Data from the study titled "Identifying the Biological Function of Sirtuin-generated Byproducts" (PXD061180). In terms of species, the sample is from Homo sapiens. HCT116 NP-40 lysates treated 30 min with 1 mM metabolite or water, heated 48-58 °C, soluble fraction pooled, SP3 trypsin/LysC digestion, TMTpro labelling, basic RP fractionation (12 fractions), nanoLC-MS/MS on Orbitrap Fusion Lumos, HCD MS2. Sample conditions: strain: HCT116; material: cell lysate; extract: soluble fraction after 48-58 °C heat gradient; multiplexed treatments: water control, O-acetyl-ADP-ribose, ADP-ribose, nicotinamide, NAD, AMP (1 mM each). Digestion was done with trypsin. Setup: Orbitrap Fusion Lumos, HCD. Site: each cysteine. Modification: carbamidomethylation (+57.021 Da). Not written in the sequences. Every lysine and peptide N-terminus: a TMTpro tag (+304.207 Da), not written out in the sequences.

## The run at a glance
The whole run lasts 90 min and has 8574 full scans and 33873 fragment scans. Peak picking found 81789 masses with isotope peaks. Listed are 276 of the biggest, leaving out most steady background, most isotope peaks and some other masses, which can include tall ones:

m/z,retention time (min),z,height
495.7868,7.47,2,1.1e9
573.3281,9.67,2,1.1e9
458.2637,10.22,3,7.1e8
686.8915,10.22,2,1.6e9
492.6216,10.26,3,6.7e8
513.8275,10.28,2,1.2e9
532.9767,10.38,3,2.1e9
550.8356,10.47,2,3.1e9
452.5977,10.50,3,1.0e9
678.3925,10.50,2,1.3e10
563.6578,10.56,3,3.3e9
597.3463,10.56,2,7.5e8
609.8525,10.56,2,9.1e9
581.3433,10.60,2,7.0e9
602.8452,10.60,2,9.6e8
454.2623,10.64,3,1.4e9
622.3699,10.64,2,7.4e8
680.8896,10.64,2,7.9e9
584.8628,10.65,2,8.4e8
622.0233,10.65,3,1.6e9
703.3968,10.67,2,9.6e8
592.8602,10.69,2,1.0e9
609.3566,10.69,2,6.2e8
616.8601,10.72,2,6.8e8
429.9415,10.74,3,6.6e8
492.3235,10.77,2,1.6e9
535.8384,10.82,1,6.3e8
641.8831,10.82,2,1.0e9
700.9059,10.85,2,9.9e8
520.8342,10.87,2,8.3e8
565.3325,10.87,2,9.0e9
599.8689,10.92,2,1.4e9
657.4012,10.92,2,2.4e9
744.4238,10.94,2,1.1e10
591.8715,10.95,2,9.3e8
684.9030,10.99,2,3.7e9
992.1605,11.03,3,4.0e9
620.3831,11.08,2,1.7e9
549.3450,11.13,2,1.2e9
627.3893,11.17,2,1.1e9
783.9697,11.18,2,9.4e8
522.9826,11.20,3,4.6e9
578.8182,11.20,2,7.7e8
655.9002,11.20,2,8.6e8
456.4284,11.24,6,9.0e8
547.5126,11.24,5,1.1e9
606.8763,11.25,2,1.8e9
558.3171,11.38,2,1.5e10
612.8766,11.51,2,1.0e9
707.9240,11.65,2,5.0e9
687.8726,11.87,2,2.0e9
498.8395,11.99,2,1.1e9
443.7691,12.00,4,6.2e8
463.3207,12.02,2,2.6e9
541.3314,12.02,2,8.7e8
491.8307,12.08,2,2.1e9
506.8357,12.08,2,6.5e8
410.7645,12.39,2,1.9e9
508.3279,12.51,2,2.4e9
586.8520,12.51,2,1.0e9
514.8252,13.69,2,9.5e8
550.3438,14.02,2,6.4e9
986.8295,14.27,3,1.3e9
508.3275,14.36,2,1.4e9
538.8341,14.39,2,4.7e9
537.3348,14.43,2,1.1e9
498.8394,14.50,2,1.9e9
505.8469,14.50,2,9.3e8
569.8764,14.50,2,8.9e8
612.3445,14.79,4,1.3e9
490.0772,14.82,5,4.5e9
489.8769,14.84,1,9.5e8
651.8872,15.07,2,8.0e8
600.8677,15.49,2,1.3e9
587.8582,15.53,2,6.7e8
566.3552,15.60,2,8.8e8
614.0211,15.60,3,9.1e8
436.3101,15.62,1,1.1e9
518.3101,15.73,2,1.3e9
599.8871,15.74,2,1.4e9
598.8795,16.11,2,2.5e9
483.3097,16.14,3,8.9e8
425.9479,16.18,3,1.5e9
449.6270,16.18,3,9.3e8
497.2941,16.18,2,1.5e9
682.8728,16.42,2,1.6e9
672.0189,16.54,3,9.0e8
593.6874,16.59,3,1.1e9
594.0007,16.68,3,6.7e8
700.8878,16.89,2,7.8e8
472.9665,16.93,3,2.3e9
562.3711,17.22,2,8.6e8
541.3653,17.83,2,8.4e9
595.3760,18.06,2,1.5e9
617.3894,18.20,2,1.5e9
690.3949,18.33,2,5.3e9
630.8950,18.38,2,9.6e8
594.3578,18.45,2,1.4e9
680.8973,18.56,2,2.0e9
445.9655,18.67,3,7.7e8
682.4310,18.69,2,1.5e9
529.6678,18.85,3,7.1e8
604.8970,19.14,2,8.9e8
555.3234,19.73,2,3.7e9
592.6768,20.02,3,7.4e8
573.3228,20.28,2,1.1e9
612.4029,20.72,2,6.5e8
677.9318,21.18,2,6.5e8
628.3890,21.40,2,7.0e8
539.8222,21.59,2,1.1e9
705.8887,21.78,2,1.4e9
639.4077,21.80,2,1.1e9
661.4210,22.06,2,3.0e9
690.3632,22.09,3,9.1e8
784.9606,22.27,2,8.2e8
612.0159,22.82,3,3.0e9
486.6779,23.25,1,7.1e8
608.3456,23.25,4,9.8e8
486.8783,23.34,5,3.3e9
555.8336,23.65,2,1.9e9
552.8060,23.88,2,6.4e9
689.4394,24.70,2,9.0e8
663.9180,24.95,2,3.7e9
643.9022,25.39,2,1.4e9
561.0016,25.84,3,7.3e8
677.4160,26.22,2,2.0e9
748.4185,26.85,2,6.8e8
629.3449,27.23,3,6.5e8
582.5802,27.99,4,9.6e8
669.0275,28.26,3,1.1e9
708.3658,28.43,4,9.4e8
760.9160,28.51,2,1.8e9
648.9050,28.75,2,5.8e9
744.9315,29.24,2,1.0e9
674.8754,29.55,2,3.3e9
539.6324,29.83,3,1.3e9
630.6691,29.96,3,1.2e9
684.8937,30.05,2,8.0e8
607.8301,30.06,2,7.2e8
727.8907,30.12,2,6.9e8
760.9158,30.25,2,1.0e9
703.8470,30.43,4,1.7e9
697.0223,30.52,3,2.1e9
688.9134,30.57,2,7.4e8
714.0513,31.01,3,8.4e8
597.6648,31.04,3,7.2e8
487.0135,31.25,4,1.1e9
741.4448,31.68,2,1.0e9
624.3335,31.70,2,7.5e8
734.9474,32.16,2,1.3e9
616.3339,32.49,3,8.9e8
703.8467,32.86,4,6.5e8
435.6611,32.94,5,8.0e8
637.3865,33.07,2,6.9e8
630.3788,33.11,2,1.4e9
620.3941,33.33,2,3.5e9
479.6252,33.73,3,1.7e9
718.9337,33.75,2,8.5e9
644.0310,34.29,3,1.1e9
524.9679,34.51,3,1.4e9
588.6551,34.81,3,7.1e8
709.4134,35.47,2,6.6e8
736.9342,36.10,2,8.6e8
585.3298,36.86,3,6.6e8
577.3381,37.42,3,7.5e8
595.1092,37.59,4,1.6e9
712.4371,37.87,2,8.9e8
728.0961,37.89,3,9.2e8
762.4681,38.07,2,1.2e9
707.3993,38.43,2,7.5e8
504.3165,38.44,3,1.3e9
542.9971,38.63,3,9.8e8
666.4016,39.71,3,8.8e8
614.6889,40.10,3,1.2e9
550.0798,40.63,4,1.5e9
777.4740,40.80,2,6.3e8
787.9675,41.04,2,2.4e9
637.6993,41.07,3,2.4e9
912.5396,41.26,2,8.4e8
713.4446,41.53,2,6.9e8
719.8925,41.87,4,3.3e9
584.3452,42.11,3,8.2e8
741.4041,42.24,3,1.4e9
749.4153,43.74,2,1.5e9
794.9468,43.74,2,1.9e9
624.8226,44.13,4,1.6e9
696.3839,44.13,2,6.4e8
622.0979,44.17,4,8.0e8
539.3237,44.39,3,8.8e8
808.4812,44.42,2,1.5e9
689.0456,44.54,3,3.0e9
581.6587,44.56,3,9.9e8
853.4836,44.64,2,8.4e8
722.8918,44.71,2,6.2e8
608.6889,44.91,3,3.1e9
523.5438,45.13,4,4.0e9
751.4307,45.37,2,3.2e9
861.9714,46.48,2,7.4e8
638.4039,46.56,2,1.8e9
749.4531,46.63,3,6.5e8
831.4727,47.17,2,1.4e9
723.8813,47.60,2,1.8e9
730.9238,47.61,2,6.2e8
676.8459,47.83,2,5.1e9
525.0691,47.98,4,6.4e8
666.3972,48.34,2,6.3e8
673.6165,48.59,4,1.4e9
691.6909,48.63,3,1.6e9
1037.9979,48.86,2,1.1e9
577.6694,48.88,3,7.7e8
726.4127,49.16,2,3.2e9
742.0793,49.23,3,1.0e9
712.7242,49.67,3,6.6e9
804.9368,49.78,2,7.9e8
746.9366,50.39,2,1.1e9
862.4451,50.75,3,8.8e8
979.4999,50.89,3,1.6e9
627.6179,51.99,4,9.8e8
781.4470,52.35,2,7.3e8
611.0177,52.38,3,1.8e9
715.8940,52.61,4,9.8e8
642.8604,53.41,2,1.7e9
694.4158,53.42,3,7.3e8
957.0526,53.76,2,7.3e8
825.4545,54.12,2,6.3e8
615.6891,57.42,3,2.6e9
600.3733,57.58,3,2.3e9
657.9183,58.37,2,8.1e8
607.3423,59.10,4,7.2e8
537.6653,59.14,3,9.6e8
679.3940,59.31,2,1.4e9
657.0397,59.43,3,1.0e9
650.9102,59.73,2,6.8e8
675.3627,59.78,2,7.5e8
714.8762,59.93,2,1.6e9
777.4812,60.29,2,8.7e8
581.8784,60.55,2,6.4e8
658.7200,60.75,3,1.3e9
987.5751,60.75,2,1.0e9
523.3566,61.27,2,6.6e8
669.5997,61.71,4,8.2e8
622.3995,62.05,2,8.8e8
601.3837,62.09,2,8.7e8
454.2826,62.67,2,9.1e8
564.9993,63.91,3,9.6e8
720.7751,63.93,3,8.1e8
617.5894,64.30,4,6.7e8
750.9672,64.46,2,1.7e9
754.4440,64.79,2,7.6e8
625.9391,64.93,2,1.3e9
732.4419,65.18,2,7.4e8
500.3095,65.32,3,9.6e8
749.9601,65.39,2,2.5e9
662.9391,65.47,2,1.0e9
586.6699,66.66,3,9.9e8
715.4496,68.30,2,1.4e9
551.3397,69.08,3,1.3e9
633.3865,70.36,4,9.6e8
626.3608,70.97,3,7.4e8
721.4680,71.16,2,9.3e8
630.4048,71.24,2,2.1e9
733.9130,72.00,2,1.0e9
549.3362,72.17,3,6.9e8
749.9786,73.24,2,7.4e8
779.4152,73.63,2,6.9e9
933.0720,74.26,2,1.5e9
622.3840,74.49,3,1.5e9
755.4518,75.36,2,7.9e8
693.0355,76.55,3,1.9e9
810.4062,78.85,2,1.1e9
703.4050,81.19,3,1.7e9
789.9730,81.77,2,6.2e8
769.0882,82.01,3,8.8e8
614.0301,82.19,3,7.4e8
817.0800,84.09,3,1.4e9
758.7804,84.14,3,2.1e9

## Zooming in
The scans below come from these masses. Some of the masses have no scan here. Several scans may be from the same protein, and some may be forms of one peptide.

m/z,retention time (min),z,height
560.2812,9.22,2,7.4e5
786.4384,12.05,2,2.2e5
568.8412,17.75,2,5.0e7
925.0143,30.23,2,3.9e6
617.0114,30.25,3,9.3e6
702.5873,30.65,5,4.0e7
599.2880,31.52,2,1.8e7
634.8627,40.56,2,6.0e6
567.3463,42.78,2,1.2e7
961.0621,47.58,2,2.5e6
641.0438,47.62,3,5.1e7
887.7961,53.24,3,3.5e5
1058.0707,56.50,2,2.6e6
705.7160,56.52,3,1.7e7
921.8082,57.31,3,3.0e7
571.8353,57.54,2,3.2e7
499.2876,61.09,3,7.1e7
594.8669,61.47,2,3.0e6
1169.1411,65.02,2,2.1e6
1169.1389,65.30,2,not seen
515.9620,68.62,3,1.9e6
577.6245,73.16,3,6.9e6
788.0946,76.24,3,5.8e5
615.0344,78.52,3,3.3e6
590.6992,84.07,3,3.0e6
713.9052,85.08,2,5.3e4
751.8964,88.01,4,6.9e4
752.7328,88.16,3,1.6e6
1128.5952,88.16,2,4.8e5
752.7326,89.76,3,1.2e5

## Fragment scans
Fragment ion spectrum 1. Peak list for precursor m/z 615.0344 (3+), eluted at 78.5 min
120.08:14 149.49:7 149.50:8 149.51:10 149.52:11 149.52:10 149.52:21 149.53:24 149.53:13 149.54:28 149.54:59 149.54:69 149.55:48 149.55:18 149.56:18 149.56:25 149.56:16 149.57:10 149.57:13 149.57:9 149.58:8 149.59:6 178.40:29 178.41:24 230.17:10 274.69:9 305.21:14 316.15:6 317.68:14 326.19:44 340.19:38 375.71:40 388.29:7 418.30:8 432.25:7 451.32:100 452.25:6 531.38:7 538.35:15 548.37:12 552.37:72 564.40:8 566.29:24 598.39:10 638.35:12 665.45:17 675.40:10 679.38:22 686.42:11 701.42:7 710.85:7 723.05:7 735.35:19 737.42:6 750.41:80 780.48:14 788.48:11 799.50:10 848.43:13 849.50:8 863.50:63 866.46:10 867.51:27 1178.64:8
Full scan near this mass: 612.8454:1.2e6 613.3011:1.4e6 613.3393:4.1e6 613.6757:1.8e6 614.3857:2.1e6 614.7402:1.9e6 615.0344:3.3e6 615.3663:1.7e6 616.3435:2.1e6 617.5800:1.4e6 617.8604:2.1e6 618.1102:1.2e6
Proposed sequence: M[Oxidation]NIALLSDLTK (firm, 99%)
From: Thioredoxin-dependent peroxide reductase, mitochondrial (PRDX3, P30048)
Interpreted peaks: 305.21 intact tag | 316.15 internal LSD | 451.32 y1 | 452.25 b1 | 552.37 y2 | 566.29 b2 | 665.45 y3 | 679.38 b3 | 686.42 b4-CH4SO | 750.41 b4 | 780.48 y4 | 799.50 b5-CH4SO | 849.50 y5-H2O | 863.50 b5 | 867.51 y5 | 1178.64 b8

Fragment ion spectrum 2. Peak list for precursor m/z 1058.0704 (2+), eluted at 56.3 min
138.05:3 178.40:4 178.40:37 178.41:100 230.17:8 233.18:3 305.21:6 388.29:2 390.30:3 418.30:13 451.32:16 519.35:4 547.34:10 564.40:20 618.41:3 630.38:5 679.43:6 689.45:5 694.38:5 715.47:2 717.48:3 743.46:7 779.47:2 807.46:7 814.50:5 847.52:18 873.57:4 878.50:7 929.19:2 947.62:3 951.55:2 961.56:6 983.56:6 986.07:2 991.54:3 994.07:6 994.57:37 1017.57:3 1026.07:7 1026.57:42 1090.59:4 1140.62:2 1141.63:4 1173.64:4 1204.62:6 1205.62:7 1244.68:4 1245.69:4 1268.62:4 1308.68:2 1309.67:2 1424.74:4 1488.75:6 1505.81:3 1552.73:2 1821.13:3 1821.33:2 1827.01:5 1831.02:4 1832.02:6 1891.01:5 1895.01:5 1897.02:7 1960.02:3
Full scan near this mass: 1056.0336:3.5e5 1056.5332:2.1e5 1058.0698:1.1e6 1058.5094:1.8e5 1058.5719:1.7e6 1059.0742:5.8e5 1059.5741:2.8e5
Proposed sequence: LEM[Oxidation]IAM[Oxidation]ENPADLK (firm, 99%)
From: Ubiquitin-protein ligase E3A (UBE3A, Q05086)
Interpreted peaks: 305.21 intact tag | 390.30 a1 | 418.30 b1 | 451.32 y1 | 519.35 a2 | 547.34 b2 | 564.40 y2 | 630.38 b3-CH4SO | 679.43 y3 | 694.38 b3 | 743.46 b4-CH4SO | 779.47 a4 | 807.46 b4 | 814.50 b5-CH4SO | 847.52 y5 | 878.50 b5 | 961.56 y6 | 1026.07 precursor-CH4SO(2+) | 1173.64 y8-CH4SO | 1204.62 b8-CH4SO | 1205.62 b8-CH4SO+i | 1244.68 y9-CH4SO | 1245.69 y9-CH4SO+i | 1268.62 b8 | 1308.68 y9 | 1309.67 y9+i

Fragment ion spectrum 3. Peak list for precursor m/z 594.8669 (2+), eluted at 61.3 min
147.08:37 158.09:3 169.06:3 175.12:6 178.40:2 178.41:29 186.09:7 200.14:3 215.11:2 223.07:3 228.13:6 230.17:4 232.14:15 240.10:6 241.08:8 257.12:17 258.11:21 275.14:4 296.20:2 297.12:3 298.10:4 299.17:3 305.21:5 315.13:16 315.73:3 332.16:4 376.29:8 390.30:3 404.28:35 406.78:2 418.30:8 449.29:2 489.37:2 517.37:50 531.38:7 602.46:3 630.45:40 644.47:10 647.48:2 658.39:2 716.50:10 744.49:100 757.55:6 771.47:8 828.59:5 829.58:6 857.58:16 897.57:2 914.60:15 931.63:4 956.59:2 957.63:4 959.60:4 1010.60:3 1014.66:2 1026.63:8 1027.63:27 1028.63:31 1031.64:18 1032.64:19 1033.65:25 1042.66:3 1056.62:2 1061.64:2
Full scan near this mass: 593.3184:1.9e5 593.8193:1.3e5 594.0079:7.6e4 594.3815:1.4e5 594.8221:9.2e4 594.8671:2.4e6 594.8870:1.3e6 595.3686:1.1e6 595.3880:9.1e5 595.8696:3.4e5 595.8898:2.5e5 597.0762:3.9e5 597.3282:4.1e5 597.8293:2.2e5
Proposed sequence: VLLNIGQQ (firm, 99%)
From: High affinity cationic amino acid transporter 1 (SLC7A1, P30825)
Interpreted peaks: 147.08 y1 | 158.09 internal GQ-CO | 186.09 internal GQ | 200.14 internal LN-CO | 228.13 internal LN | 257.12 y2-H2O | 258.11 y2-NH3 | 275.14 y2 | 299.17 internal IGQ | 305.21 intact tag | 315.13 y3-NH3 | 332.16 y3 | 376.29 a1 | 404.28 b1 | 489.37 a2 | 517.37 b2 | 602.46 a3 | 630.45 b3 | 716.50 a4 | 744.49 b4 | 829.58 a5 | 857.58 b5 | 897.57 b6-NH3 | 914.60 b6 | 1014.66 a7 | 1042.66 b7

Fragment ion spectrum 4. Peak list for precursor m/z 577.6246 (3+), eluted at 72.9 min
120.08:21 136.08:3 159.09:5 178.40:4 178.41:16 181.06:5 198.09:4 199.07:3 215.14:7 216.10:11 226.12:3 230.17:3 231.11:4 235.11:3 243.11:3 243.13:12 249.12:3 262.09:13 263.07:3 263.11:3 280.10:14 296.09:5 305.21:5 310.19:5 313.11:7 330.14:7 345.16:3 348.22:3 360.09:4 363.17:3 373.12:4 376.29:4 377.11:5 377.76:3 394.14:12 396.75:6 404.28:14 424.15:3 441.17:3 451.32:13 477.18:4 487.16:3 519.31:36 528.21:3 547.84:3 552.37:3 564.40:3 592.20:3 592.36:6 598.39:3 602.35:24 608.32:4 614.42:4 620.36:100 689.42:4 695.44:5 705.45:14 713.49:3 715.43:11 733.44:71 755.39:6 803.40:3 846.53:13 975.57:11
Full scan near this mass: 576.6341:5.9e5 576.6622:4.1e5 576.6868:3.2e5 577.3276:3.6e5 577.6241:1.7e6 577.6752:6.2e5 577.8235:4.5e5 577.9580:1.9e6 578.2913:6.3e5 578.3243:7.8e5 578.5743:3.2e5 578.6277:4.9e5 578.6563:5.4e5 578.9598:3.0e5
Proposed sequence: VDTILEFSQNM[Oxidation]N (firm, 99%)
From: Exportin-1 (XPO1, O14980)
Interpreted peaks: 120.08 F immonium | 215.14 internal TI | 216.10 y2-CH4SO | 235.11 internal FS | 243.11 internal QN | 243.13 internal LE | 262.09 y2-H2O | 263.07 y2-NH3 | 280.10 y2 | 305.21 intact tag | 330.14 y3-CH4SO | 345.16 internal FSQ-H2O | 363.17 internal FSQ | 376.29 a1 | 377.11 y3-NH3 | 394.14 y3 | 404.28 b1 | 477.18 internal SQNM[Oxidation] | 519.31 b2 | 592.20 y5-NH3 | 592.36 a3 | 602.35 b3-H2O | 620.36 b3 | 705.45 a4 | 715.43 b4-H2O | 733.44 b4 | 846.53 b5 | 975.57 b6

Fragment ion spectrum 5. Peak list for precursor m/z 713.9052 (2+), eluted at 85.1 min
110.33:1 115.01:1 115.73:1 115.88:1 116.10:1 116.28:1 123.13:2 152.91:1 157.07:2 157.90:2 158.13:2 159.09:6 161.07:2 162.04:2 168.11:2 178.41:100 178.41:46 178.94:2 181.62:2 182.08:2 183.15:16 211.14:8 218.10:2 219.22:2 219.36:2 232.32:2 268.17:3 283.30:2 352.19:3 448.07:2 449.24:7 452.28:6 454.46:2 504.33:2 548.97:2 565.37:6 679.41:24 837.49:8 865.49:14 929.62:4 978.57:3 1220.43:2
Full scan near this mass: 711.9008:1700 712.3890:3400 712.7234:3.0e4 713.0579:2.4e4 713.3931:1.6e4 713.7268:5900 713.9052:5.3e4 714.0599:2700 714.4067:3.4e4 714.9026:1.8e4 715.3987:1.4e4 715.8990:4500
Proposed sequence: FLNWIPLGY (firm, 99%)
From: Exportin-1 (XPO1, O14980)
Interpreted peaks: 159.09 W immonium | 182.08 y1 | 268.17 internal PLG | 352.19 y3 | 449.24 y4 | 452.28 b1 | 565.37 b2 | 679.41 b3 | 837.49 a4 | 865.49 b4 | 978.57 b5

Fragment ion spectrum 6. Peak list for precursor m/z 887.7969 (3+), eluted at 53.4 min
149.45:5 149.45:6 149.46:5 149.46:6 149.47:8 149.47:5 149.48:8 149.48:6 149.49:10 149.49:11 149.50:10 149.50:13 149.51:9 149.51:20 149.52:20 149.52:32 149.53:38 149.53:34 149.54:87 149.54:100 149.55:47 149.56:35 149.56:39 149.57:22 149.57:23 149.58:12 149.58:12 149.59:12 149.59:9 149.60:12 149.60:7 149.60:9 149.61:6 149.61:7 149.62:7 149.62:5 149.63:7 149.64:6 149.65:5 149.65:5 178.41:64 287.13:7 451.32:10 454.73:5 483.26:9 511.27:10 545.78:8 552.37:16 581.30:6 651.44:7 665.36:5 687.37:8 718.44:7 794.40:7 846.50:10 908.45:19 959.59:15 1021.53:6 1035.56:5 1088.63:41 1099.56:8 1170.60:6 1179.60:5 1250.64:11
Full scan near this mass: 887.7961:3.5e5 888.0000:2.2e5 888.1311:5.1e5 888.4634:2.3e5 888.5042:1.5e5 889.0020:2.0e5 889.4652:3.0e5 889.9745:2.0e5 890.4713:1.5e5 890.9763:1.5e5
Proposed sequence: CLSENISAAIQAN[Deamidated]GEM[Oxidation]VTK (good, 85%)
From: Exportin-1 (XPO1, O14980)
Interpreted peaks: 451.32 y1 | 552.37 y2 | 651.44 y3 | 665.36 b3 | 794.40 b4 | 908.45 b5 | 1021.53 b6 | 1035.56 y7-CH4SO | 1099.56 y7 | 1170.60 y8 | 1179.60 b8 | 1250.64 b9

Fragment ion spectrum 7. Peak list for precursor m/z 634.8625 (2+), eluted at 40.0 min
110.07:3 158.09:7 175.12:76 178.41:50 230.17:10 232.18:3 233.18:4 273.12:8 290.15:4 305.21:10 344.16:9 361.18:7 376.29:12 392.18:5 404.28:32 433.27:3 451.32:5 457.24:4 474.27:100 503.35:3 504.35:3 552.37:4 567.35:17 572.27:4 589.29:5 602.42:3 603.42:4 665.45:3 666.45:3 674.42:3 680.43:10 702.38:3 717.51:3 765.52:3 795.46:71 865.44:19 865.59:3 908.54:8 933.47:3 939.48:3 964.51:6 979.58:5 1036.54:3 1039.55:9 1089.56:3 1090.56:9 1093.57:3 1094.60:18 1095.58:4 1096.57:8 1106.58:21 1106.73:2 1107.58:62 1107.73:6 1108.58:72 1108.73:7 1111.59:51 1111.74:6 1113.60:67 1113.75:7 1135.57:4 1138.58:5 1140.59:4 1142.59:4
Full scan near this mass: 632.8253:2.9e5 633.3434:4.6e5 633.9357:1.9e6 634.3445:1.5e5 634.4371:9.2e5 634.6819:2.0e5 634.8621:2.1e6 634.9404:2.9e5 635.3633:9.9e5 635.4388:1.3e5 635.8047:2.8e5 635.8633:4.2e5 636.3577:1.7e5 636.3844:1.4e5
Proposed sequence: VYIDIADR (firm, 99%)
From: Phosphatidylinositol transfer protein alpha isoform (PITPNA, Q00169)
Interpreted peaks: 158.09 y1-NH3 | 175.12 y1 | 273.12 y2-NH3 | 290.15 y2 | 305.21 intact tag | 344.16 y3-NH3 | 361.18 y3 | 376.29 a1 | 392.18 internal YID | 404.28 b1 | 457.24 y4-NH3 | 474.27 y4 | 567.35 b2 | 572.27 y5-NH3 | 589.29 y5 | 680.43 b3 | 702.38 y6 | 795.46 b4 | 865.44 y7 | 908.54 b5 | 979.58 b6 | 1094.60 b7

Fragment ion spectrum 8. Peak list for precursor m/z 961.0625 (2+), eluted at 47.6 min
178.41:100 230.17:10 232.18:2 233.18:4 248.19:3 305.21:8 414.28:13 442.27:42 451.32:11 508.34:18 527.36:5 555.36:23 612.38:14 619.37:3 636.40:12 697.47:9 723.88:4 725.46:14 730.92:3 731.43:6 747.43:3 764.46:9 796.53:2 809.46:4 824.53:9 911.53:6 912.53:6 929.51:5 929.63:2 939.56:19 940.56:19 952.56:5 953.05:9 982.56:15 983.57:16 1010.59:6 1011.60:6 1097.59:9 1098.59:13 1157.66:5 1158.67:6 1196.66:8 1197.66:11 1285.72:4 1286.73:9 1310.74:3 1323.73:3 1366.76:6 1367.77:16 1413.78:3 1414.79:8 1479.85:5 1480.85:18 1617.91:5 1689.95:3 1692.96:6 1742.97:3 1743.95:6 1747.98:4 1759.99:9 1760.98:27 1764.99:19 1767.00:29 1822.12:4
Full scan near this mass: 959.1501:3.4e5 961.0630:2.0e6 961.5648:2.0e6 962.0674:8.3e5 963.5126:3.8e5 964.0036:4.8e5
Proposed sequence: HLGIVDAFQQGK (firm, 99%)
From: Serpin B9 (SERPINB9, P50453)
Interpreted peaks: 305.21 intact tag | 414.28 a1 | 442.27 b1 | 451.32 y1 | 508.34 y2 | 527.36 a2 | 555.36 b2 | 612.38 b3 | 619.37 y3-NH3 | 636.40 y3 | 697.47 a4 | 725.46 b4 | 731.43 y11-H2O(2+) | 747.43 y4-NH3 | 764.46 y4 | 796.53 a5 | 824.53 b5 | 911.53 y5 | 912.53 y5+i | 939.56 b6 | 940.56 b6+i | 982.56 y6 | 983.57 y6+i | 1010.59 b7 | 1011.60 b7+i | 1097.59 y7 | 1157.66 b8 | 1158.67 b8+i | 1196.66 y8 | 1197.66 y8+i | 1285.72 b9 | 1366.76 y10 | 1413.78 b10 | 1479.85 y11

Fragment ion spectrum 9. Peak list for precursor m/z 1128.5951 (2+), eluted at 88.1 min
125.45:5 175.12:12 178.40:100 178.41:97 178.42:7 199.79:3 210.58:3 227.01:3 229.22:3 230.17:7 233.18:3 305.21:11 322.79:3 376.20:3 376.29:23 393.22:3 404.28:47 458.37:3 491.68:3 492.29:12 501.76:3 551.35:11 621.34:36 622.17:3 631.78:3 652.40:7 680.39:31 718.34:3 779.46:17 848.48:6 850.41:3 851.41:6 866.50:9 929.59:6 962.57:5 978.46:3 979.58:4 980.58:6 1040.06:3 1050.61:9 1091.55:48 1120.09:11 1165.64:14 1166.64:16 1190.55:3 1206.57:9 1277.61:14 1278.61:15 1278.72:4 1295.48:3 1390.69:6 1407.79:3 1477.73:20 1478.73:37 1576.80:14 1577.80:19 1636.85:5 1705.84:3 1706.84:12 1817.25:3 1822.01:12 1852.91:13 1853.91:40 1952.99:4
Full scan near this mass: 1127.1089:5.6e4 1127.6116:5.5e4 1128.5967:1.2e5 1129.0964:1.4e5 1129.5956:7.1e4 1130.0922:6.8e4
Proposed sequence: VFEVSLADLQNDEVAFR (firm, 99%)
From: Small ribosomal subunit protein eS1 (RPS3A, P61247)
Interpreted peaks: 175.12 y1 | 305.21 intact tag | 376.20 y3-NH3 | 376.29 a1 | 393.22 y3 | 404.28 b1 | 492.29 y4 | 551.35 b2 | 621.34 y5 | 652.40 a3 | 680.39 b3 | 779.46 b4 | 848.48 b5-H2O | 850.41 y7 | 866.50 b5 | 978.46 y8 | 979.58 b6 | 1050.61 b7 | 1091.55 y9 | 1120.09 precursor-NH3(2+) | 1165.64 b8 | 1166.64 b8+i | 1206.57 y10 | 1277.61 y11 | 1278.61 y11+i | 1278.72 b9 | 1390.69 y12 | 1477.73 y13 | 1576.80 y14 | 1577.80 y14+i | 1705.84 y15 | 1852.91 y16

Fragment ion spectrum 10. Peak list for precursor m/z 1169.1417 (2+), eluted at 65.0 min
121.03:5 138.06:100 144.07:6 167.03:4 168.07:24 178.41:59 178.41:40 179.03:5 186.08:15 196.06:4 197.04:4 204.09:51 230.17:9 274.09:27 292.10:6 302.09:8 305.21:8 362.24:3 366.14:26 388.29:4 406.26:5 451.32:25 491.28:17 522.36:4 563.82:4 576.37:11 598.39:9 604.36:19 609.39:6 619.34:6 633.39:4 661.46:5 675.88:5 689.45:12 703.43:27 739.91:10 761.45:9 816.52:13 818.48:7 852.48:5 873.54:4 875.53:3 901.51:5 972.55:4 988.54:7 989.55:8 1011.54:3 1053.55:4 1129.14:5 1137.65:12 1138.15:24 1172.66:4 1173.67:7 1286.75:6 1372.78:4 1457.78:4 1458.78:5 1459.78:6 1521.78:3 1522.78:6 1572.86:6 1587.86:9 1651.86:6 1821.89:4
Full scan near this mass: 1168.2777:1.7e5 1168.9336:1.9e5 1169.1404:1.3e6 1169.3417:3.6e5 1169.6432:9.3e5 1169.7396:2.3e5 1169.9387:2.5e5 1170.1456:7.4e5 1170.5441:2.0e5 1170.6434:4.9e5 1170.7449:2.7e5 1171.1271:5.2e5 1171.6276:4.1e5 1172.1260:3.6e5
Proposed sequence: GEIVIGGQNISM[Oxidation]GYFK (firm, 99%)
From: Long-chain-fatty-acid--CoA ligase 4 (ACSL4, O60488)
Interpreted peaks: 305.21 intact tag | 362.24 b1 | 451.32 y1 | 491.28 b2 | 576.37 a3 | 598.39 y2 | 604.36 b3 | 703.43 b4 | 761.45 y3 | 816.52 b5 | 818.48 y4 | 873.54 b6 | 901.51 y5-CH4SO | 988.54 y6-CH4SO | 989.55 y6-CH4SO+i | 1172.66 b9 | 1372.78 b11 | 1457.78 y11-CH4SO | 1458.78 y11-CH4SO+i | 1459.78 y11-CH4SO+2i | 1521.78 y11

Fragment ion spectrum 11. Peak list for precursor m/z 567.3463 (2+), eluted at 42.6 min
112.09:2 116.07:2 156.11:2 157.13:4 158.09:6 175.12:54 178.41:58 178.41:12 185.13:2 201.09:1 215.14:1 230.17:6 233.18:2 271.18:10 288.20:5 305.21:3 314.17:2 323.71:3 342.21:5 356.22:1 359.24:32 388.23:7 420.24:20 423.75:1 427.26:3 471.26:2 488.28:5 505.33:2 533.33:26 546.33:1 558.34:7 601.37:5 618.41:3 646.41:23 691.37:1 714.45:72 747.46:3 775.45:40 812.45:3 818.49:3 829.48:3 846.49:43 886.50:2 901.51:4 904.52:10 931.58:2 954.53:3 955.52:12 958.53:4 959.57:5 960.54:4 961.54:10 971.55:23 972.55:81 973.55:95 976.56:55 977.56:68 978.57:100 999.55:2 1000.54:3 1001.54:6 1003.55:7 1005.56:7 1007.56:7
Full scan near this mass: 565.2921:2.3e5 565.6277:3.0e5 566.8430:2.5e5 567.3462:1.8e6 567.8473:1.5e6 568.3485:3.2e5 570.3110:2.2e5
Proposed sequence: DLIEAIR (tentative, 50%); else DLLEALR (tentative, 50%)
Mass alone cannot separate the I and L versions.
From: Inositol 1,4,5-trisphosphate receptor-interacting protein (ITPRIP, Q8IWB1) (or a close relative)
Interpreted peaks, assuming the first: 112.09 R-NH3 immonium | 158.09 y1-NH3 | 175.12 y1 | 271.18 y2-NH3 | 288.20 y2 | 305.21 intact tag | 314.17 internal IEA | 342.21 y3-NH3 | 356.22 internal LIE | 359.24 y3 | 420.24 b1 | 427.26 internal LIEA | 471.26 y4-NH3 | 488.28 y4 | 505.33 a2 | 533.33 b2 | 558.34 precursor-H2O(2+) | 601.37 y5 | 618.41 a3 | 646.41 b3 | 714.45 y6 | 747.46 a4 | 775.45 b4 | 818.49 a5 | 846.49 b5 | 931.58 a6 | 959.57 b6

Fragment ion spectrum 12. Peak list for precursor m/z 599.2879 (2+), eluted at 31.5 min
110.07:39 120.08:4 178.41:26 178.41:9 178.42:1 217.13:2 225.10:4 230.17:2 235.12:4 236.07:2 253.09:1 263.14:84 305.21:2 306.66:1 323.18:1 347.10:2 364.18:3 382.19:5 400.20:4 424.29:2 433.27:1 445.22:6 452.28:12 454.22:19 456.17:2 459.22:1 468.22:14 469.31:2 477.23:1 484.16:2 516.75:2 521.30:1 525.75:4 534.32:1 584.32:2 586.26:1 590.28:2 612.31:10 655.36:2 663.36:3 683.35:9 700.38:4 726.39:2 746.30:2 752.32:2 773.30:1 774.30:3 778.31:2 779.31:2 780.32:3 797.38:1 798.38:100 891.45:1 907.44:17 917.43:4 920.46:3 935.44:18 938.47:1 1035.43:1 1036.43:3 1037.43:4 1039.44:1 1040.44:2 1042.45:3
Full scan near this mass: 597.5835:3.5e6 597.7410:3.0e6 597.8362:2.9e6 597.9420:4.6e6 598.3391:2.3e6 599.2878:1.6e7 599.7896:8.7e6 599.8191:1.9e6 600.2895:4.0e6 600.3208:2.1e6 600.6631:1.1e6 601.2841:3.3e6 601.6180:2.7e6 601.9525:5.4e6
Proposed sequence: FCADHPF (firm, 98%)
From: Serpin B9 (SERPINB9, P50453) (or a close relative)
Interpreted peaks: 110.07 H immonium | 120.08 F immonium | 225.10 internal DH-CO | 235.12 internal HP | 253.09 internal DH | 263.14 y2 | 305.21 intact tag | 347.10 internal CAD | 382.19 y3-H2O | 400.20 y3 | 424.29 a1 | 452.28 b1 | 459.22 b5-H2O(2+) | 468.22 b5(2+) | 484.16 internal CADH | 516.75 b6(2+) | 584.32 a2 | 586.26 y5 | 590.28 precursor-H2O(2+) | 612.31 b2 | 655.36 a3 | 683.35 b3 | 746.30 y6 | 798.38 b4 | 907.44 a5 | 917.43 b5-H2O | 935.44 b5

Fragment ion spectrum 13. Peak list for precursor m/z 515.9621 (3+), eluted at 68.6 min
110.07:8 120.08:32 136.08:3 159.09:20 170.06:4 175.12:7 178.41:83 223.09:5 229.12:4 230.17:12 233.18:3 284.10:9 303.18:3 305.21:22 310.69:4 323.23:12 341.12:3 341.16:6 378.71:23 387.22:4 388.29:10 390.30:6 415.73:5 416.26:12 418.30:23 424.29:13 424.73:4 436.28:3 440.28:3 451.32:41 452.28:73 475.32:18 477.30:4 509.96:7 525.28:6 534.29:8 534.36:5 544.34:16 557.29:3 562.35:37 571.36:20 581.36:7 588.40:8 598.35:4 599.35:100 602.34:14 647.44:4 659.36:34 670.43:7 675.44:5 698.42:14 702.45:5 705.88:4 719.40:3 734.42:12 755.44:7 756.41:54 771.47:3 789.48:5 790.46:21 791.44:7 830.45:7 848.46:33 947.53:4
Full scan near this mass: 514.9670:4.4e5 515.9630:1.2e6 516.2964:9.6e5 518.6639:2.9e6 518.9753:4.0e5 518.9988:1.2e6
Proposed sequence: LGSLDPGWLQR (firm, 99%)
From: ATP-dependent DNA helicase Q4 (RECQL4, O94761)
Interpreted peaks: 159.09 W immonium | 175.12 y1 | 303.18 y2 | 305.21 intact tag | 341.16 internal PGW | 378.71 y6(2+) | 390.30 a1 | 416.26 y3 | 418.30 b1 | 475.32 b2 | 509.96 precursor-H2O(3+) | 534.36 a3 | 544.34 b3-H2O | 562.35 b3 | 602.34 y4 | 647.44 a4 | 659.36 y5 | 675.44 b4 | 756.41 y6 | 790.46 b5

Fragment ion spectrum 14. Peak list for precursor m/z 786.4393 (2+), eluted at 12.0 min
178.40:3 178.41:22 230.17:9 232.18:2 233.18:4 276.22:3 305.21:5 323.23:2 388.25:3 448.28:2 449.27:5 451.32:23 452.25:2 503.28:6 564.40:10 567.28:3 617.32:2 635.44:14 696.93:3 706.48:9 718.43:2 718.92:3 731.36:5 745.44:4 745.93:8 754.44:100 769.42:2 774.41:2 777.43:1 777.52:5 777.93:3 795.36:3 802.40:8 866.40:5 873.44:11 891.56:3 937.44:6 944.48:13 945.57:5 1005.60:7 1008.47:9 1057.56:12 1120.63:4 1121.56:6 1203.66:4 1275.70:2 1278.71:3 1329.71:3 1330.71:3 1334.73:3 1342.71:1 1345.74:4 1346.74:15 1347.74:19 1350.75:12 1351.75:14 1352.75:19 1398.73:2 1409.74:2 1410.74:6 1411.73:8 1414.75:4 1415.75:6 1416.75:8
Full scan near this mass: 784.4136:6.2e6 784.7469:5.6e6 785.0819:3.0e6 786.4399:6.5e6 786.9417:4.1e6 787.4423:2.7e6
Proposed sequence: M[Oxidation]DNNAAAIK (firm, 99%)
From: Ubiquitin-protein ligase E3A (UBE3A, Q05086)
Interpreted peaks: 305.21 intact tag | 451.32 y1 | 452.25 b1 | 503.28 b2-CH4SO | 564.40 y2 | 567.28 b2 | 617.32 b3-CH4SO | 635.44 y3 | 706.48 y4 | 731.36 b4-CH4SO | 754.44 precursor-CH4SO(2+) | 777.43 precursor-H2O(2+) | 777.52 y5 | 777.93 precursor-NH3(2+) | 795.36 b4 | 802.40 b5-CH4SO | 866.40 b5 | 873.44 b6-CH4SO | 891.56 y6 | 937.44 b6 | 944.48 b7-CH4SO | 1005.60 y7 | 1008.47 b7 | 1057.56 b8-CH4SO | 1120.63 y8 | 1121.56 b8

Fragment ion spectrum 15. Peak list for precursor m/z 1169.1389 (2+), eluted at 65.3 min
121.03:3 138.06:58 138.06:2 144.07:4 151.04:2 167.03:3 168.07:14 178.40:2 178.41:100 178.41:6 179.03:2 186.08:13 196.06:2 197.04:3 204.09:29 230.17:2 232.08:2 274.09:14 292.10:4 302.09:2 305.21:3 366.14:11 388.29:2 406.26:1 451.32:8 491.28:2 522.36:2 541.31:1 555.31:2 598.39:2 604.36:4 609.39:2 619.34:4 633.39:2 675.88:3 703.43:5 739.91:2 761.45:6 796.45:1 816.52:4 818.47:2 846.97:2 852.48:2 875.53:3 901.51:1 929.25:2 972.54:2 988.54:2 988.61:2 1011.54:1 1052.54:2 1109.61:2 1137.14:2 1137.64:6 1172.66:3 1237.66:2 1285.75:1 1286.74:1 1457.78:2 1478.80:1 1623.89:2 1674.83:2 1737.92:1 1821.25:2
Same precursor as scan 10 and at about the same time. The peaks in common include scan 10's b3, b4, b5, b9, y1, y2, y3 and y4.
Proposed sequence: GEIVIGGQNISM[Oxidation]GYFK (good, 90%)
From: Long-chain-fatty-acid--CoA ligase 4 (ACSL4, O60488)
Interpreted peaks: 305.21 intact tag | 451.32 y1 | 491.28 b2 | 598.39 y2 | 604.36 b3 | 703.43 b4 | 761.45 y3 | 816.52 b5 | 818.47 y4 | 901.51 y5-CH4SO | 988.54 y6-CH4SO | 1052.54 y6 | 1137.14 precursor-CH4SO(2+) | 1172.66 b9 | 1285.75 b10 | 1286.74 b10+i | 1457.78 y11-CH4SO

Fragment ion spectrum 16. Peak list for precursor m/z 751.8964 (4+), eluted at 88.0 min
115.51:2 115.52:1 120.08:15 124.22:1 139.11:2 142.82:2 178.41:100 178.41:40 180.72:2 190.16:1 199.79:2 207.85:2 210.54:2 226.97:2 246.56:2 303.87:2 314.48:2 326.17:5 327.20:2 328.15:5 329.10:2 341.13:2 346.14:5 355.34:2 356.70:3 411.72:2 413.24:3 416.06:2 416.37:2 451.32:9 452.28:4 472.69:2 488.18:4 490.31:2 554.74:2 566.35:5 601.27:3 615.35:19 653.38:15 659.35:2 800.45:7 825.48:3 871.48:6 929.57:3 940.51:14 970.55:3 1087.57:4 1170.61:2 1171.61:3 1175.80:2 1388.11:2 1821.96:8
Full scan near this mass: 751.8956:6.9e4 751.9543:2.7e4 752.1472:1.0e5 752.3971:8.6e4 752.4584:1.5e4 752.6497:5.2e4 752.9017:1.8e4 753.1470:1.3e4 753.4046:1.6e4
Proposed sequence: FYPLDFTFVCPTEIVAFSDK (firm, 99%)
From: Thioredoxin-dependent peroxide reductase, mitochondrial (PRDX3, P30048)
Interpreted peaks: 120.08 F immonium | 326.17 internal PLD | 327.20 y3(2+) | 328.15 internal PTE | 413.24 internal EIVA | 451.32 y1 | 452.28 b1 | 488.18 internal CPTE | 566.35 y2 | 615.35 b2 | 653.38 y3 | 800.45 y4 | 825.48 b4 | 871.48 y5 | 940.51 b5 | 970.55 y6 | 1087.57 b6 | 1170.61 b7-H2O

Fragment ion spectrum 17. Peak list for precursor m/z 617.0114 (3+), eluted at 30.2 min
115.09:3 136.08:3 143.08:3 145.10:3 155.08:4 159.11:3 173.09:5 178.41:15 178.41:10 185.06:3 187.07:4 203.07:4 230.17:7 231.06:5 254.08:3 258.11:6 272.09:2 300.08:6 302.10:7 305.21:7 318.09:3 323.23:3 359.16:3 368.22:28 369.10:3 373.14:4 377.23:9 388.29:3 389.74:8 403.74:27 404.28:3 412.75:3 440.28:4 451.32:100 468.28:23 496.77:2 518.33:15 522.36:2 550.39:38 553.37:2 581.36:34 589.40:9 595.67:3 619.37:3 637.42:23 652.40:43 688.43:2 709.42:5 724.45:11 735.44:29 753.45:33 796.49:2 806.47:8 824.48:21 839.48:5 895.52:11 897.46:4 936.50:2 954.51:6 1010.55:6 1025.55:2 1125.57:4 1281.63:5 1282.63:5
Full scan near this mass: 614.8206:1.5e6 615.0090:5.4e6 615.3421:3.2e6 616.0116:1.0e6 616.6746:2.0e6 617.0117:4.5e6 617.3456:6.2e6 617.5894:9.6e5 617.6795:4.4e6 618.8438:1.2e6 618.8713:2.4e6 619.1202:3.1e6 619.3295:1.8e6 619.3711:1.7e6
Proposed sequence: YLATAADDSSVK (firm, 99%)
From: Pre-mRNA-processing factor 19 (PRPF19, Q9UMS4)
Interpreted peaks: 115.09 internal AA-CO | 136.08 Y immonium | 143.08 internal AA | 145.10 internal AT-CO | 155.08 internal AT-H2O | 173.09 internal AT | 185.06 internal DS-H2O | 187.07 internal AD | 203.07 internal DS | 231.06 internal DD | 258.11 internal AAD | 300.08 internal DDS-H2O | 302.10 internal ADD | 305.21 intact tag | 318.09 internal DDS | 359.16 internal TAAD | 373.14 internal AADD | 440.28 a1 | 451.32 y1 | 468.28 b1 | 550.39 y2 | 553.37 a2 | 581.36 b2 | 637.42 y3 | 652.40 b3 | 724.45 y4 | 735.44 b4-H2O | 753.45 b4 | 796.49 a5 | 806.47 b5-H2O | 824.48 b5 | 839.48 y5 | 895.52 b6 | 936.50 y6-H2O | 954.51 y6 | 1010.55 b7 | 1025.55 y7 | 1125.57 b8 | 1281.63 b10-H2O | 1282.63 b10-H2O+i

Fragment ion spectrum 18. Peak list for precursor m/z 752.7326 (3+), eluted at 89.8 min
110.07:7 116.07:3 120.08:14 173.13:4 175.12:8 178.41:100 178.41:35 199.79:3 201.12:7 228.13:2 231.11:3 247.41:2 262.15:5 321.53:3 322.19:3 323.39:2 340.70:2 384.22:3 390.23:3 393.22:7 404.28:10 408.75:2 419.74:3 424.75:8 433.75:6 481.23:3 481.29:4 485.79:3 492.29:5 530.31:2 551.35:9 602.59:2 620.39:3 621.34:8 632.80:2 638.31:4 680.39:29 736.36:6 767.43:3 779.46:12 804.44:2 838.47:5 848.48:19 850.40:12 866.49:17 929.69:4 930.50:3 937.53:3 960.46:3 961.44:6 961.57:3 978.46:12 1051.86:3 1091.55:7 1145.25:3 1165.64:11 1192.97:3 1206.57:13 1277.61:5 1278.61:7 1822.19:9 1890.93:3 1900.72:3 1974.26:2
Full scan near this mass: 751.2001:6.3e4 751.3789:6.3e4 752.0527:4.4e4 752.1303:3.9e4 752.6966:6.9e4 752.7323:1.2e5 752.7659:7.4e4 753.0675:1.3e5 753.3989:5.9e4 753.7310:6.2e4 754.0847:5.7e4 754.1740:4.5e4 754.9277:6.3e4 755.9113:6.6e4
The same neutral mass as scan 9, in a different charge state, but 2 min later. Recurring here: scan 9's y3, y4, y5, y7, y8, y9, y10 and y11.
Proposed sequence: VFEVSLADLQNDEVAFR (firm, 99%)
From: Small ribosomal subunit protein eS1 (RPS3A, P61247)
Interpreted peaks: 120.08 F immonium | 173.13 internal SL-CO | 175.12 y1 | 201.12 internal SL | 322.19 y2 | 393.22 y3 | 404.28 b1 | 492.29 y4 | 551.35 b2 | 621.34 y5 | 680.39 b3 | 736.36 y6 | 779.46 b4 | 848.48 b5-H2O | 850.40 y7 | 866.49 b5 | 960.46 y8-H2O | 961.44 y8-NH3 | 961.57 b6-H2O | 978.46 y8 | 1091.55 y9 | 1165.64 b8 | 1206.57 y10 | 1277.61 y11 | 1278.61 y11+i

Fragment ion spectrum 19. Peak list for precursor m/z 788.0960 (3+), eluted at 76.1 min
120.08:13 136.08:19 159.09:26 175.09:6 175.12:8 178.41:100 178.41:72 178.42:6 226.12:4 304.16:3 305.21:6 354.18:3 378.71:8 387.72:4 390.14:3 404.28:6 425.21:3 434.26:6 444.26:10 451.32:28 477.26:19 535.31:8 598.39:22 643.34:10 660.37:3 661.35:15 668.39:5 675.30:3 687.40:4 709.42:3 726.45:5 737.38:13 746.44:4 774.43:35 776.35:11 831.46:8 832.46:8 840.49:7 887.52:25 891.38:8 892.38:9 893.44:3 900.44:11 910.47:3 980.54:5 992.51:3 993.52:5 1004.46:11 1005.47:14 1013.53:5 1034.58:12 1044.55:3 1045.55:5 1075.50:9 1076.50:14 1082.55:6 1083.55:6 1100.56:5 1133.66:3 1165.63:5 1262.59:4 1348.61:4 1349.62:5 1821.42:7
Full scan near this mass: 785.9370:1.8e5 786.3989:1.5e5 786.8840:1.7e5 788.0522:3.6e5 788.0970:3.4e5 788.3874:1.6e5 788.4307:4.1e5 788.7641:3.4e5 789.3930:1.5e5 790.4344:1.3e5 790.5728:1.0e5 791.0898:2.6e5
Proposed sequence: GDPSLLFVNAGM[Oxidation]NQFK (firm, 99%)
From: Alanine--tRNA ligase, mitochondrial (AARS2, Q5JTZ9)
Interpreted peaks: 120.08 F immonium | 305.21 intact tag | 390.14 internal M[Oxidation]NQ | 451.32 y1 | 477.26 b2 | 598.39 y2 | 643.34 b4-H2O | 661.35 b4 | 709.42 y3-NH3 | 726.45 y3 | 746.44 a5 | 774.43 b5 | 840.49 y4 | 887.52 b6 | 980.54 y6-CH4SO | 992.51 y15-NH3(2+) | 1034.58 b7 | 1044.55 y6 | 1133.66 b8 | 1165.63 y8-CH4SO

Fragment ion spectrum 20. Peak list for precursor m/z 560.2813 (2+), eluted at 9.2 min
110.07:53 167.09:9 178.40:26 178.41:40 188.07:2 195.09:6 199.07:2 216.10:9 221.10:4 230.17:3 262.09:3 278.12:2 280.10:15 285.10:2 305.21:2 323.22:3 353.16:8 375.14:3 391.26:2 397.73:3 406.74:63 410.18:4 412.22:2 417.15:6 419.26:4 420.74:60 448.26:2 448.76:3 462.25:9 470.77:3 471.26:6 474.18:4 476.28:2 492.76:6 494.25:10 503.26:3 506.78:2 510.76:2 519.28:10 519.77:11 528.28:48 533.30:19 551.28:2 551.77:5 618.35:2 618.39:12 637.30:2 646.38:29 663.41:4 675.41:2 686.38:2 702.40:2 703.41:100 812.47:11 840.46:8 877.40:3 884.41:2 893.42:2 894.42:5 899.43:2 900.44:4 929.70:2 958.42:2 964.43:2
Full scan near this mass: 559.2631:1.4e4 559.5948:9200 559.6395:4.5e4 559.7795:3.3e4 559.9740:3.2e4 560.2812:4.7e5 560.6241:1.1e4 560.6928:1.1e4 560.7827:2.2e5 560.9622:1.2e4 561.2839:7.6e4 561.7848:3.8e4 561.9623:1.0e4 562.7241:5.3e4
Proposed sequence: NGGLGHM[Oxidation]N (firm, 99%)
From: Thioredoxin-dependent peroxide reductase, mitochondrial (PRDX3, P30048)
Interpreted peaks: 110.07 H immonium | 167.09 internal GH-CO | 195.09 internal GH | 216.10 y2-CH4SO | 262.09 y2-H2O | 280.10 y2 | 285.10 internal HM[Oxidation] | 305.21 intact tag | 353.16 y3-CH4SO | 391.26 a1 | 410.18 y4-CH4SO | 412.22 b6-NH3(2+) | 417.15 y3 | 419.26 b1 | 420.74 b6(2+) | 474.18 y4 | 476.28 b2 | 494.25 b7(2+) | 528.28 precursor-CH4SO(2+) | 533.30 b3 | 551.28 precursor-H2O(2+) | 551.77 precursor-NH3(2+) | 618.39 a4 | 637.30 y7-CH4SO | 646.38 b4 | 675.41 a5 | 686.38 b5-NH3 | 703.41 b5 | 812.47 a6 | 840.46 b6

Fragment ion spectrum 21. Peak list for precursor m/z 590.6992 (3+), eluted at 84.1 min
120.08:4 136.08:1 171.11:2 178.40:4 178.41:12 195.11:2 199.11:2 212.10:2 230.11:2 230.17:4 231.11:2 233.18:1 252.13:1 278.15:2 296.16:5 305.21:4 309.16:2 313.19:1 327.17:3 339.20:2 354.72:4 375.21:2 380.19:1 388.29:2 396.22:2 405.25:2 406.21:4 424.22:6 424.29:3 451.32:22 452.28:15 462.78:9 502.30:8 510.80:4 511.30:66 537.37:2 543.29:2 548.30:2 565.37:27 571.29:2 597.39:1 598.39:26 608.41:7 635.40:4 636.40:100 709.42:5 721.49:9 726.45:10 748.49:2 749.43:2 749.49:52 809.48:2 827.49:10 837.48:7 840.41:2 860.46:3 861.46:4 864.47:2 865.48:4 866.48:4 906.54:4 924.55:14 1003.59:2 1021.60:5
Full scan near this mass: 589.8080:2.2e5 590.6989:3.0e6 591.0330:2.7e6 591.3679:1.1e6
Proposed sequence: FLAIPPTQFK (firm, 99%)
From: Exportin-1 (XPO1, O14980)
Interpreted peaks: 120.08 F immonium | 171.11 internal PT-CO | 195.11 internal PP | 199.11 internal PT | 212.10 internal TQ-H2O | 230.11 internal TQ | 278.15 internal PPT-H2O | 296.16 internal PPT | 305.21 intact tag | 309.16 internal PTQ-H2O | 327.17 internal PTQ | 405.25 y4-H2O(2+) | 424.22 internal PPTQ | 424.29 a1 | 451.32 y1 | 452.28 b1 | 462.78 y5(2+) | 502.30 y6-H2O(2+) | 511.30 y6(2+) | 537.37 a2 | 565.37 b2 | 571.29 internal PPTQF | 598.39 y2 | 608.41 a3 | 636.40 b3 | 709.42 y3-NH3 | 721.49 a4 | 726.45 y3 | 749.49 b4 | 809.48 y4-H2O | 827.49 y4 | 906.54 y5-H2O | 924.55 y5 | 1003.59 y6-H2O | 1021.60 y6

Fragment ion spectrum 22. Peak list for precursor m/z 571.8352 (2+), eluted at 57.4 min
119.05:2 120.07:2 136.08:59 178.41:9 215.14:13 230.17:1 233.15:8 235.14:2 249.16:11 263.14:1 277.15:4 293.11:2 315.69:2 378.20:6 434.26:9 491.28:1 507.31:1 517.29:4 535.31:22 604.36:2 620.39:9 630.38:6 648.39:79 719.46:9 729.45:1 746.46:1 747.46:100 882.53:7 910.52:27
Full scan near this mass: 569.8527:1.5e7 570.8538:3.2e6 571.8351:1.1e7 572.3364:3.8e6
Proposed sequence: ETLVYLT (firm, 99%)
From: Exportin-1 (XPO1, O14980) (or a close relative)
Interpreted peaks: 120.07 y1 | 136.08 Y immonium | 215.14 y2-H2O | 233.15 y2 | 235.14 internal VY-CO | 249.16 internal YL-CO | 263.14 internal VY | 277.15 internal YL | 378.20 y3-H2O | 434.26 b1 | 507.31 a2 | 517.29 b2-H2O | 535.31 b2 | 620.39 a3 | 630.38 b3-H2O | 648.39 b3 | 719.46 a4 | 729.45 b4-H2O | 747.46 b4 | 882.53 a5 | 910.52 b5

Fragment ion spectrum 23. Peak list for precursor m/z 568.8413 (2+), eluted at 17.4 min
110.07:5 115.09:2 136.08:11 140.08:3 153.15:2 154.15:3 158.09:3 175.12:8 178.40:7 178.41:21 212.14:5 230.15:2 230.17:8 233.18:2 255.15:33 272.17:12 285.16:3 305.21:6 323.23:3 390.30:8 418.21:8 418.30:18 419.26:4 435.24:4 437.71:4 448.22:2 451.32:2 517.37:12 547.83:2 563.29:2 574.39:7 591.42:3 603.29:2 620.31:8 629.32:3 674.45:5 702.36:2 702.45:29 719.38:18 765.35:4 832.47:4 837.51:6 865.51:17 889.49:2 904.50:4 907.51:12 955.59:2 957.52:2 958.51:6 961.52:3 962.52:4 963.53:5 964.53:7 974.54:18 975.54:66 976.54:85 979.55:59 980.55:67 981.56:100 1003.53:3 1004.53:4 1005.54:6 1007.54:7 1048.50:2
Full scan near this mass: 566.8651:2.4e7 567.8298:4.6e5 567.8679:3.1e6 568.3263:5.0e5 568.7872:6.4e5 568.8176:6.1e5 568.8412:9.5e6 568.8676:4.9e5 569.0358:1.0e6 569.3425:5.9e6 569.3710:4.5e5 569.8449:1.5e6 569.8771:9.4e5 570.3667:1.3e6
Proposed sequence: IVGQYPR (firm, 99%)
From: Exportin-1 (XPO1, O14980)
Interpreted peaks: 136.08 Y immonium | 158.09 y1-NH3 | 175.12 y1 | 255.15 y2-NH3 | 272.17 y2 | 285.16 internal VGQ | 305.21 intact tag | 390.30 a1 | 418.21 y3-NH3 | 418.30 b1 | 435.24 y3 | 448.22 internal VGQY | 517.37 b2 | 563.29 y4 | 574.39 b3 | 603.29 y5-NH3 | 620.31 y5 | 674.45 a4 | 702.36 y6-NH3 | 702.45 b4 | 719.38 y6 | 837.51 a5 | 865.51 b5

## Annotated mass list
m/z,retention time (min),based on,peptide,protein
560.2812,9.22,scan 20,NGGLGHM[Oxidation]N,PRDX3
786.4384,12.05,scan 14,M[Oxidation]DNNAAAIK,UBE3A
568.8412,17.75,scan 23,IVGQYPR,XPO1
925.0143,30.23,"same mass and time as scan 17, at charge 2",YLATAADDSSVK,PRPF19
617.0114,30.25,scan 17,YLATAADDSSVK,PRPF19
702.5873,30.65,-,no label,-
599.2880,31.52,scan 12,FCADHPF,SERPINB9 (or a close relative)
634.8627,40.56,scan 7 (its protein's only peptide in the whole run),VYIDIADR,PITPNA (rests on one peptide)
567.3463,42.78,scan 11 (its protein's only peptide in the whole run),DLIEAIR (I or L uncertain),ITPRIP (or a close relative) (rests on one peptide)
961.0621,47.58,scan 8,HLGIVDAFQQGK,SERPINB9
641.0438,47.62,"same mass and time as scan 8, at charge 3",HLGIVDAFQQGK,SERPINB9
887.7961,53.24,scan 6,CLSENISAAIQAN[Deamidated]GEM[Oxidation]VTK,XPO1
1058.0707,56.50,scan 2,LEM[Oxidation]IAM[Oxidation]ENPADLK,UBE3A
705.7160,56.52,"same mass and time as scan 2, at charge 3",LEM[Oxidation]IAM[Oxidation]ENPADLK,UBE3A
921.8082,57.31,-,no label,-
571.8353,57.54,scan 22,ETLVYLT,XPO1 (or a close relative)
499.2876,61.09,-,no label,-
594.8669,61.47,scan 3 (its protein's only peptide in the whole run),VLLNIGQQ,SLC7A1 (rests on one peptide)
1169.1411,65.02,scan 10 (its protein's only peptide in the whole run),GEIVIGGQNISM[Oxidation]GYFK,ACSL4 (rests on one peptide)
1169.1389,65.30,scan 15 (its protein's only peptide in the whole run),GEIVIGGQNISM[Oxidation]GYFK,ACSL4 (rests on one peptide)
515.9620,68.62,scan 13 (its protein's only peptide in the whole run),LGSLDPGWLQR,RECQL4 (rests on one peptide)
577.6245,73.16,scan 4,VDTILEFSQNM[Oxidation]N,XPO1
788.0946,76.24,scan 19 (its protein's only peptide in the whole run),GDPSLLFVNAGM[Oxidation]NQFK,AARS2 (rests on one peptide)
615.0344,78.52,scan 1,M[Oxidation]NIALLSDLTK,PRDX3
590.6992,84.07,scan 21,FLAIPPTQFK,XPO1
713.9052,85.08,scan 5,FLNWIPLGY,XPO1
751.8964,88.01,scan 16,FYPLDFTFVCPTEIVAFSDK,PRDX3
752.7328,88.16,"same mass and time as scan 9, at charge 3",VFEVSLADLQNDEVAFR,RPS3A
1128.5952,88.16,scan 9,VFEVSLADLQNDEVAFR,RPS3A
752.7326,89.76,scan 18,VFEVSLADLQNDEVAFR,RPS3A

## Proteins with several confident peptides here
- Scans 1, 16 and 20: 3 peptides of Thioredoxin-dependent peroxide reductase, mitochondrial (PRDX3, P30048). These scans cover residues 99-118 and 150-166 of its 256 residues.
- Scans 2 and 14: 2 peptides of Ubiquitin-protein ligase E3A (UBE3A, Q05086). These scans cover residues 63-71 and 540-552 of its 875 residues.
- Scans 4, 5, 6, 21, 22 and 23: 6 peptides of Exportin-1 (XPO1, O14980). These scans cover residues 63-74, 232-240, 459-465, 547-553, 723-741 and 863-872 of its 1071 residues. 1 of the peptides could also come from a close relative.
- Scans 8 and 12: 2 peptides of Serpin B9 (SERPINB9, P50453). These scans cover residues 286-297 and 349-355 of its 376 residues. 1 of the peptides could also come from a close relative.